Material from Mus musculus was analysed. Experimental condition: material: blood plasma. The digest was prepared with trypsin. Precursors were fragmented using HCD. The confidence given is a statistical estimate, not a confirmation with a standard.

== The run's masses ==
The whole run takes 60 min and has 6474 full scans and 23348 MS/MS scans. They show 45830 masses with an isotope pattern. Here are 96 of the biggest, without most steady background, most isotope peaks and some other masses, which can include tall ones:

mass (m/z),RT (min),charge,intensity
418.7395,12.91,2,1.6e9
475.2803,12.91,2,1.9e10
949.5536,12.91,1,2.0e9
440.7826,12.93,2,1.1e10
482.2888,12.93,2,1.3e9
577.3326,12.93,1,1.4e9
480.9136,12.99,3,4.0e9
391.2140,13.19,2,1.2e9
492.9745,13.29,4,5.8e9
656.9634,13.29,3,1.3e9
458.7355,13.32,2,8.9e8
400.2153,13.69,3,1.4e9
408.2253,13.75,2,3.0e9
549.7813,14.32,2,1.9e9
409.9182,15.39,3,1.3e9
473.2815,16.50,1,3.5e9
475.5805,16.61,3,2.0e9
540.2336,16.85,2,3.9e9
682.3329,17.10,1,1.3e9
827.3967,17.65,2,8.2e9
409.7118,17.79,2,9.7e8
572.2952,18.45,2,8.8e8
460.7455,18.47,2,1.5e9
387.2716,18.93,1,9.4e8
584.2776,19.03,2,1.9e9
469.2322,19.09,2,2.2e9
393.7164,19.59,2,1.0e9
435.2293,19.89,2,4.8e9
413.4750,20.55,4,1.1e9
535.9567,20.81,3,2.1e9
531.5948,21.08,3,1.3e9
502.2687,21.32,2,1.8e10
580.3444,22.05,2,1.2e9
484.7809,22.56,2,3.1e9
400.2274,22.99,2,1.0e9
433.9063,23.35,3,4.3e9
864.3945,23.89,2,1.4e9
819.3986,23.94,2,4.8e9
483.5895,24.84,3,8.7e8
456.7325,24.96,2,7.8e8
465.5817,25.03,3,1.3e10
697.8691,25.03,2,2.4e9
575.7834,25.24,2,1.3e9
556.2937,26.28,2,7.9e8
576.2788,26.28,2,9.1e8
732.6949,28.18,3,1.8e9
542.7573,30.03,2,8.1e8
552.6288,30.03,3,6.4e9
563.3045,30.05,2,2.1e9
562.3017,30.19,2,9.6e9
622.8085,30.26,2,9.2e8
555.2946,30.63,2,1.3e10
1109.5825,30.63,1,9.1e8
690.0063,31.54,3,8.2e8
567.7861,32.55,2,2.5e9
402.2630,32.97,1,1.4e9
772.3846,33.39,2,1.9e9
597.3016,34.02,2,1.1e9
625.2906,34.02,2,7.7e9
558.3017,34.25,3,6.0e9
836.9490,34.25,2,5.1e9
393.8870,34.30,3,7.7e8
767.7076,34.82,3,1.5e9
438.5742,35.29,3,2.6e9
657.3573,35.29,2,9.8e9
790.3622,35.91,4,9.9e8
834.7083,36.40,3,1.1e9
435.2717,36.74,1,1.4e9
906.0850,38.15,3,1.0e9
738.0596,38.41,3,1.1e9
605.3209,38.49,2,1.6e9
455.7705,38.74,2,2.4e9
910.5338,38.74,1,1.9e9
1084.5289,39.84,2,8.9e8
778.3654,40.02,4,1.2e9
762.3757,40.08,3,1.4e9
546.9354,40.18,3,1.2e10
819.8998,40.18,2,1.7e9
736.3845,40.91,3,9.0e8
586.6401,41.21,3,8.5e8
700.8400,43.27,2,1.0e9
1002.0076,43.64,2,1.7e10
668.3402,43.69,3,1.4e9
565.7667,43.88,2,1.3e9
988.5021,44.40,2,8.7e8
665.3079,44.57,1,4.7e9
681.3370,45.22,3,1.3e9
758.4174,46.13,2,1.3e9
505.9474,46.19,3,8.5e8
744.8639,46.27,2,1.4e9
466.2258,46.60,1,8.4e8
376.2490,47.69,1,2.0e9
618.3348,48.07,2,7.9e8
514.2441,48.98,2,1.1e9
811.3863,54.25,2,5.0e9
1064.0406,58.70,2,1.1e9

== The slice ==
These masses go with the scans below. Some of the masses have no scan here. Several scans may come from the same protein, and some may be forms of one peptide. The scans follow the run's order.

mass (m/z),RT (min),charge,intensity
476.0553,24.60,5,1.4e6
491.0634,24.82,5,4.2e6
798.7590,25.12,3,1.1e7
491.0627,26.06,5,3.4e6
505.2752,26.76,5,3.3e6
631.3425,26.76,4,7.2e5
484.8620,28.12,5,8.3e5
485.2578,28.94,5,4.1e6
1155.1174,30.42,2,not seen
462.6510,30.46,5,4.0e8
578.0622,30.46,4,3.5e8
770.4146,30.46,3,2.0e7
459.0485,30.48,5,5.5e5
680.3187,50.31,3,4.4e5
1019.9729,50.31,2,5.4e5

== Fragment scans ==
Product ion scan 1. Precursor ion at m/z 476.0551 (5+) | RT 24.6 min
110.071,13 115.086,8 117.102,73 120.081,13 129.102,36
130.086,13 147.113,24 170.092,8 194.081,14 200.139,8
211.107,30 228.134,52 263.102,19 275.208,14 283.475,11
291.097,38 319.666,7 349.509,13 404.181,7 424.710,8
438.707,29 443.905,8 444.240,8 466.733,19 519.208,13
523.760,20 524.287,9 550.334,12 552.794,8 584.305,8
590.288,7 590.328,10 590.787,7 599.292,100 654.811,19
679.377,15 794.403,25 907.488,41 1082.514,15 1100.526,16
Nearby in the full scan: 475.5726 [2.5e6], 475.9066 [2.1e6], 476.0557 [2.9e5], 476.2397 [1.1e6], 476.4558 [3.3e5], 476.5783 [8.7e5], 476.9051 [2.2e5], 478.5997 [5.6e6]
Best candidate: RRAED[Dehydrated]EHLGILGPPIHANVGDK
Confidence in the match: 0.20
Next best: RRAE[Dehydrated]DEHLGILGPPIHANVGDK (0.10); RRAEDE[Dehydrated]HLGILGPPIHANVGDK (0.10); something else (0.60)
Peak labels, assuming the first: y1 147.113, y10++ 524.287, y11++ 552.794, b7++ 438.707, b9++ 523.760, b9+++ 349.509, b12+++ 443.905, y1-H2O 129.102, y1-NH3 130.086, Imm-H 110.071, b12+++ M+1 444.240

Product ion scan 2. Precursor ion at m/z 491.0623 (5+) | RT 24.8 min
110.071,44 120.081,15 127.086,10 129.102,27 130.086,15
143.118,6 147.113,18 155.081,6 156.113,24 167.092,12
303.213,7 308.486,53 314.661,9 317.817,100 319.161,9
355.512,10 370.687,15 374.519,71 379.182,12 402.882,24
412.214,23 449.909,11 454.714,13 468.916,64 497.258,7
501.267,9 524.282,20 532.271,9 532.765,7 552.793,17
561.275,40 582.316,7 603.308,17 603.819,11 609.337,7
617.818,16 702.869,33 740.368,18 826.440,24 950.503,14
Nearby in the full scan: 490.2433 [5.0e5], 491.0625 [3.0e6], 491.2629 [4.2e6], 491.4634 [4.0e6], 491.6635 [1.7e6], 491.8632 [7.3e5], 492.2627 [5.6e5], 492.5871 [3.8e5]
Best candidate: RRAEDEH[Carbamidomethyl]LGILGPPIHANVGDK
Confidence in the match: 0.70
Next best: something else (0.30)
Peak labels: y1 147.113, y3 319.161, y5 532.271, y6 603.308, y7 740.368, y7++ 370.687, y9 950.503, y10++ 524.282, y11++ 552.793, y12++ 609.337, b5++ 314.661, b6++ 379.182, b7+++ 317.817, b8++ 532.765, b8+++ 355.512, b9++ 561.275, b9+++ 374.519, b10++ 617.818, b10+++ 412.214, b11+++ 449.909, b12++ 702.869, b12+++ 468.916, b13+++ 501.267, y1-H2O 129.102, y1-NH3 130.086, internal GP-CO 127.086, internal GP 155.081, Imm-H 110.071

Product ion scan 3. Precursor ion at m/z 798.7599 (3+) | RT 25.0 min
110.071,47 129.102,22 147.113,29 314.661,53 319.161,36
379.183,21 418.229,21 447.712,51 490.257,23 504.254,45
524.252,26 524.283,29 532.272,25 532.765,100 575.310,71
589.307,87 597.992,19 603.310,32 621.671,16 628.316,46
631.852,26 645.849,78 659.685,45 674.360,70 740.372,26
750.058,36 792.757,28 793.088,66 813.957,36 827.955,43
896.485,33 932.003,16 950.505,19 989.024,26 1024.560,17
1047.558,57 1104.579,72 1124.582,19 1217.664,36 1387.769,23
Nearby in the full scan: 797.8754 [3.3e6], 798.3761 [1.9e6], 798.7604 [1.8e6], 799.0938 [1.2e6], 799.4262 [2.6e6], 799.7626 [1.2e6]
Best candidate: RRAEDEHLGILGPPIHANVGDK
Confidence in the match: 0.99
Peak labels: y1 147.113, y3 319.161, y4 418.229, y5 532.272, y6 603.310, y7 740.372, y9 950.505, y10 1047.558, y10++ 524.283, y11 1104.579, y12 1217.664, y14 1387.769, b5 628.316, b5++ 314.661, b6++ 379.183, b7++ 447.712, b8++ 504.254, b9++ 532.765, b10++ 589.307, b11++ 645.849, b12++ 674.360, b15++ 827.955, b16++ 896.485, b17++ 932.003, b18++ 989.024, b21++ 1124.582, y1-H2O 129.102, b9-NH3++ 524.252, p-H2O+++ 792.757, p-NH3+++ 793.088, Imm-H 110.071

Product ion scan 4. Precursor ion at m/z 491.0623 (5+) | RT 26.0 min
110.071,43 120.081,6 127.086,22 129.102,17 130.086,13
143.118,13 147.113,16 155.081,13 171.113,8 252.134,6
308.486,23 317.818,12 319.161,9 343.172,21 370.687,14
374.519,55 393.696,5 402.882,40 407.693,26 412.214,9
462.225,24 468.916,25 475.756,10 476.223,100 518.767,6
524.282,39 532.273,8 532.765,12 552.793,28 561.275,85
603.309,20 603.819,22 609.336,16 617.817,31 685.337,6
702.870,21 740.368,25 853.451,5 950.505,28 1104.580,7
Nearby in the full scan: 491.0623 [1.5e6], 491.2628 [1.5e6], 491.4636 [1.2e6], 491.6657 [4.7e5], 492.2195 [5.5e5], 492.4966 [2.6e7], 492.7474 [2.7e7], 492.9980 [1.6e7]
Relative to scan 3, this peptide measures about 57.02 Da heavier. The peaks in common include that scan's y1, y3, y5, y6, y7, y9, y10++ and y11. Moved by the same mass, divided by the ion's charge: that scan's b5 to 685.337, b5++ to 343.172, b6++ to 407.693, b7++ to 476.223, b8++ to 532.765.
Best candidate: [Carbamidomethyl]-RRAEDEHLGILGPPIHANVGDK
Confidence in the match: 0.60
Next best: RRAE[Carbamidomethyl]DEHLGILGPPIHANVGDK (0.10); something else (0.30)
Peak labels, assuming the first: y1 147.113, y3 319.161, y5 532.273, y6 603.309, y7 740.368, y7++ 370.687, y8 853.451, y9 950.505, y9++ 475.756, y10++ 524.282, y11 1104.580, y11++ 552.793, y12++ 609.336, b5 685.337, b5++ 343.172, b6++ 407.693, b7++ 476.223, b7+++ 317.818, b8++ 532.765, b9++ 561.275, b9+++ 374.519, b10++ 617.817, b10+++ 412.214, b12++ 702.870, b12+++ 468.916, y1-H2O 129.102, y1-NH3 130.086, internal GP-CO 127.086, internal LG-CO 143.118, internal GP 155.081, internal LG 171.113, internal GPP 252.134, Imm-H 110.071

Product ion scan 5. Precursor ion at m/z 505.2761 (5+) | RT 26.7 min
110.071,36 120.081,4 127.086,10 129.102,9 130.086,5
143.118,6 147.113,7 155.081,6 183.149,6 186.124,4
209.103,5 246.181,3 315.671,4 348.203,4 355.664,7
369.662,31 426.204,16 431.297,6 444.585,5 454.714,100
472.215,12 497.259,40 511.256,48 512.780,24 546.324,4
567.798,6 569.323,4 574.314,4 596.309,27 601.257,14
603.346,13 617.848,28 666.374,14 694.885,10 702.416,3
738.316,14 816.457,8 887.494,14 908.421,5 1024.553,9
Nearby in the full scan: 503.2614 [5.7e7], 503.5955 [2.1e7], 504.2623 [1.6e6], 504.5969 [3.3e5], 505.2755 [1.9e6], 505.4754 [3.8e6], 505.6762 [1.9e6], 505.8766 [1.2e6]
Best candidate: RAEDEHLGILGPPIHANVGDK[Carbamidomethyl]VK
Confidence in the match: 0.90
Peak labels: y1 147.113, y2 246.181, y3 431.297, y4 546.324, y5 603.346, y6 702.416, y7 816.457, y8 887.494, y9 1024.553, y9++ 512.780, y10++ 569.323, y11++ 617.848, y12++ 666.374, y12+++ 444.585, y13++ 694.885, b4 472.215, b5 601.257, b6 738.316, b6++ 369.662, b7++ 426.204, b8 908.421, b8++ 454.714, b9++ 511.256, b10++ 567.798, b11++ 596.309, y1-H2O 129.102, y1-NH3 130.086, internal GP-CO 127.086, internal GP 155.081, internal HA 209.103, internal PIH 348.203, Imm-H 110.071

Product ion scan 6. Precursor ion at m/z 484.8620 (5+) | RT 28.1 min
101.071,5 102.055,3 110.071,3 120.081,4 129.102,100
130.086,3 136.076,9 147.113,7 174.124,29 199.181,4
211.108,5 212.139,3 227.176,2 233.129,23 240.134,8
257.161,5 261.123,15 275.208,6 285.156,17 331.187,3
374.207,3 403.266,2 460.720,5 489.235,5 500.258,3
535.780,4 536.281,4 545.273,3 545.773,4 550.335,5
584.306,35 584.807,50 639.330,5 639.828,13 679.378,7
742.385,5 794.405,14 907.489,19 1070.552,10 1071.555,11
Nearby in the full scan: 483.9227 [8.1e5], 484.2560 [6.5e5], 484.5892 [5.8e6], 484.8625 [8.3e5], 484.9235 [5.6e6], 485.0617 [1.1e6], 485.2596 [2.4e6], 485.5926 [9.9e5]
Best candidate: [Delta:H(2)C(2)]-RRAEDEHLGILGPPIHANVGDK
Confidence in the match: 0.25
Next best: something else (0.75)
Peak labels: y1 147.113, y8+++ 285.156, b7++ 460.720, b9++ 545.773, y1-H2O 129.102, y1-NH3 130.086, b20-NH3++ 1071.555, Imm-E 102.055, Imm-H 110.071

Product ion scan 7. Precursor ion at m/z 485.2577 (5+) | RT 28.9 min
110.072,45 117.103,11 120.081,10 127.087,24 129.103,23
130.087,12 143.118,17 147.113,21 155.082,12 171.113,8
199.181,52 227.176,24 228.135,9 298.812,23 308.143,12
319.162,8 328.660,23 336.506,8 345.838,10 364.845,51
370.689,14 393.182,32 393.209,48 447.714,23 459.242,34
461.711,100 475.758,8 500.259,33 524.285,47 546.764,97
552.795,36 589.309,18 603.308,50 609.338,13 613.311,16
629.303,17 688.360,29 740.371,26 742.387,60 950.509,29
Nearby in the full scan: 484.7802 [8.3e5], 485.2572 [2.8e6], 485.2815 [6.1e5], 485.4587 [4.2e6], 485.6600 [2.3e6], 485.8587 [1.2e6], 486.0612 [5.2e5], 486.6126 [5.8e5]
Compared with scan 3, the neutral mass is about 27.99 Da heavier. The peaks in common include that scan's y1, y3, y6, y7, y9 and y10++. Moved by the same mass, divided by the ion's charge: scan 3's b5++ to 328.660, b6++ to 393.182, b7++ to 461.711, b9++ to 546.764, b12++ to 688.360.
Best candidate: [Formyl]-RRAEDEHLGILGPPIHANVGDK
Confidence in the match: 0.80
Next best: something else (0.20)
Peak labels: y1 147.113, y3 319.162, y6 603.308, y7 740.371, y7++ 370.689, y9 950.509, y9++ 475.758, y10++ 524.285, y11++ 552.795, y12++ 609.338, b5++ 328.660, b6++ 393.182, b7++ 461.711, b7+++ 308.143, b8+++ 345.838, b9++ 546.764, b9+++ 364.845, b12++ 688.360, b12+++ 459.242, y1-H2O 129.103, y1-NH3 130.087, internal GP-CO 127.087, internal LG-CO 143.118, internal GP 155.082, internal LG 171.113, internal IL-CO 199.181, internal IL 227.176, Imm-H 110.072

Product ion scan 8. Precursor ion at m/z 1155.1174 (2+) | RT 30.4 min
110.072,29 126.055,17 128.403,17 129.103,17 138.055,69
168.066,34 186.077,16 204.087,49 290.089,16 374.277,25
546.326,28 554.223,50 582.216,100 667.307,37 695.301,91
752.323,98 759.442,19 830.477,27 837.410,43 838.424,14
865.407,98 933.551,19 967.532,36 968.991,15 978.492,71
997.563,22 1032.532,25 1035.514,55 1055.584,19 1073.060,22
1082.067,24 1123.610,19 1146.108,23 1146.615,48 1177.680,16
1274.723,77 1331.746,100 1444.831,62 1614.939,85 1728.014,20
Best candidate: AEDEHLGILGPPIHANVGDKVK
Confidence in the match: 0.99
Peak labels: y3 374.277, y5 546.326, y7 759.442, y8 830.477, y9 967.532, y11 1177.680, y12 1274.723, y13 1331.746, y14 1444.831, y16 1614.939, y17 1728.014, y19++ 997.563, b5 582.216, b6 695.301, b7 752.323, b8 865.407, b9 978.492, b10 1035.514, b20++ 1032.532, b21++ 1082.067, y1-H2O 129.103, b21-H2O++ 1073.060, a5 554.223, a6 667.307, a8 837.410, p-H2O++ 1146.108, p-NH3++ 1146.615, Imm-H 110.072

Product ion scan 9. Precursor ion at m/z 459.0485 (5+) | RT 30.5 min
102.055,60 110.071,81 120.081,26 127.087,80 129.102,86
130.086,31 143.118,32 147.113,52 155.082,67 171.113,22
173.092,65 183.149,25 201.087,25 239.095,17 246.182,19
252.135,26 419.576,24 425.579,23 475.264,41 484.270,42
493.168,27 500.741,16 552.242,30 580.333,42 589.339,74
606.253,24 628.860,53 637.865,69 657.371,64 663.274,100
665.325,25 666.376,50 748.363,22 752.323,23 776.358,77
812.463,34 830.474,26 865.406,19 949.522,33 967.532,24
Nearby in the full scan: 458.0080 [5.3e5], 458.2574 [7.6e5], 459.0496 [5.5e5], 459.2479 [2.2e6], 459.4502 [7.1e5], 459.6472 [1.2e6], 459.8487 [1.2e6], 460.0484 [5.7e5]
Best candidate: not identified

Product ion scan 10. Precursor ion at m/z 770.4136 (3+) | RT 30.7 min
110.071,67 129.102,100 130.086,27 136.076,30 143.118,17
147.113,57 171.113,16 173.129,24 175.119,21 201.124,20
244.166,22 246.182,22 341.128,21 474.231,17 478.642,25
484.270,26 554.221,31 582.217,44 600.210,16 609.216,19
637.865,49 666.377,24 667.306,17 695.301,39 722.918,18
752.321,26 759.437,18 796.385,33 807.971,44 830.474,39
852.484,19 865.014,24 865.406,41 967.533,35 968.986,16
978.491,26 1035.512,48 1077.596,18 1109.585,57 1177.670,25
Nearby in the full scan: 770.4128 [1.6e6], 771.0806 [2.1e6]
Same neutral mass as scan 8, in a different charge state and at about the same time. The peaks in common include that scan's b7, b8, b9, b10, y7, y8, y9 and y11.
Best candidate: AEDEHLGILGPPIHANVGDKVK
Confidence in the match: 0.99
Peak labels: y1 147.113, y2 246.182, y7 759.437, y8 830.474, y9 967.533, y9++ 484.270, y11 1177.670, y12++ 637.865, y13++ 666.377, y14++ 722.918, y16++ 807.971, b5 582.217, b6 695.301, b7 752.321, b8 865.406, b9 978.491, b10 1035.512, y1-H2O 129.102, y1-NH3 130.086, a5 554.221, a6 667.306, internal LG-CO 143.118, internal LG 171.113, Imm-H 110.071

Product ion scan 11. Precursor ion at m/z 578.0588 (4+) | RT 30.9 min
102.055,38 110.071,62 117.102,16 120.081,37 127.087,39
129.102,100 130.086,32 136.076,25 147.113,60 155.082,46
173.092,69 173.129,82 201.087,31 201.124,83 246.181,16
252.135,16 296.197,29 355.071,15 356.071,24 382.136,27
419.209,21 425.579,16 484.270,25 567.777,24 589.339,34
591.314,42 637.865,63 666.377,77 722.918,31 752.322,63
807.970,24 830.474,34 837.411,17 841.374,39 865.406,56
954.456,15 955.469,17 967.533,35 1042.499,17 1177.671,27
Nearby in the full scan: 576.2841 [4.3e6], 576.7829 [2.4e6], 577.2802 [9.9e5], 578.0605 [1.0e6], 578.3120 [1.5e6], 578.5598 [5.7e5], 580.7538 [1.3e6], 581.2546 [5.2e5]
Same neutral mass as scan 10, at another charge and at about the same time. Recurring here: scan 10's y8, y9, y9++, y11, y12++, y13++, y14++ and y16++.
Best candidate: AEDEHLGILGPPIHANVGDKVK
Confidence in the match: 0.90
Peak labels: y1 147.113, y2 246.181, y8 830.474, y9 967.533, y9++ 484.270, y11 1177.671, y11++ 589.339, y12++ 637.865, y12+++ 425.579, y13++ 666.377, y14++ 722.918, y16++ 807.970, b2 201.087, b7 752.322, b8 865.406, y1-H2O 129.102, y1-NH3 130.086, a2 173.092, a8 837.411, internal GP-CO 127.087, internal GP 155.082, internal GPP 252.135, internal DEH 382.136, Imm-E 102.055, Imm-H 110.071

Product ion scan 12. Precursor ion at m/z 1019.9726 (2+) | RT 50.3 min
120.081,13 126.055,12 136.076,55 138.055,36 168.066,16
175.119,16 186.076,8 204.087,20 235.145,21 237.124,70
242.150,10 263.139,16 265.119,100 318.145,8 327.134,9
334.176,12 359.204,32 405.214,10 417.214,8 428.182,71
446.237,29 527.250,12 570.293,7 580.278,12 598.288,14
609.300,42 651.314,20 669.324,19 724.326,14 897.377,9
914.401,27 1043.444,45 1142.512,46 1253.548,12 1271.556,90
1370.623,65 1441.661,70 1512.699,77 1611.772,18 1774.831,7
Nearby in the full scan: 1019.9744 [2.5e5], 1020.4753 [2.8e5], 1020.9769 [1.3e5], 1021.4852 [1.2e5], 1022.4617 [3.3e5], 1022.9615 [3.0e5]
Best candidate: TYYVAAVEVEW[Trp->Kynurenin]DYSPSR
Confidence in the match: 0.90
Peak labels: y1 175.119, y3 359.204, y4 446.237, y5 609.300, y6 724.326, y7 914.401, y8 1043.444, y9 1142.512, y10 1271.556, y11 1370.623, y12 1441.661, y13 1512.699, y14 1611.772, y15 1774.831, b2 265.119, b3 428.182, b4 527.250, b5 598.288, b6 669.324, y7-NH3 897.377, y10-H2O 1253.548, b5-H2O 580.278, b6-H2O 651.314, a2 237.124, a5 570.293, internal YV-CO 235.145, internal VAA 242.150, internal YV 263.139, internal YY 327.134, internal YVA 334.176, internal YVAA 405.214, Imm-Y 136.076

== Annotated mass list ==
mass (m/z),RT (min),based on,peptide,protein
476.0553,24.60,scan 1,RRAED[Dehydrated]EHLGILGPPIHANVGDK (only a guess),"Cp, if the peptide is right"
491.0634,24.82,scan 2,RRAEDEH[Carbamidomethyl]LGILGPPIHANVGDK (uncertain),"Cp, if the peptide is right"
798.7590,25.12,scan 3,RRAEDEHLGILGPPIHANVGDK,Cp
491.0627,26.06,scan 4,[Carbamidomethyl]-RRAEDEHLGILGPPIHANVGDK (uncertain),"Cp, if the peptide is right"
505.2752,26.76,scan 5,RAEDEHLGILGPPIHANVGDK[Carbamidomethyl]VK,Cp
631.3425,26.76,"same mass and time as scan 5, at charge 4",RAEDEHLGILGPPIHANVGDK[Carbamidomethyl]VK,Cp
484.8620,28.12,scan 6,[Delta:H(2)C(2)]-RRAEDEHLGILGPPIHANVGDK (only a guess),"Cp, if the peptide is right"
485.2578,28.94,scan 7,[Formyl]-RRAEDEHLGILGPPIHANVGDK (uncertain),"Cp, if the peptide is right"
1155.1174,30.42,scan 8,AEDEHLGILGPPIHANVGDKVK,Cp
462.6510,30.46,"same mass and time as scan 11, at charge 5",AEDEHLGILGPPIHANVGDKVK,Cp
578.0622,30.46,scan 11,AEDEHLGILGPPIHANVGDKVK,Cp
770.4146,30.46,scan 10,AEDEHLGILGPPIHANVGDKVK,Cp
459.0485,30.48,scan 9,unknown,-
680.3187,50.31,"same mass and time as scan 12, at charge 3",TYYVAAVEVEW[Trp->Kynurenin]DYSPSR,Cp
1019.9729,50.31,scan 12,TYYVAAVEVEW[Trp->Kynurenin]DYSPSR,Cp

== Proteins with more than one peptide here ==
- Scans 3, 5, 8, 10, 11 and 12: 4 peptides of Ceruloplasmin (Cp, Q61147). These scans cover residues 728-744 and 793-816 of its 1061 residues. Scans 1, 2, 4, 6 and 7 may belong here too.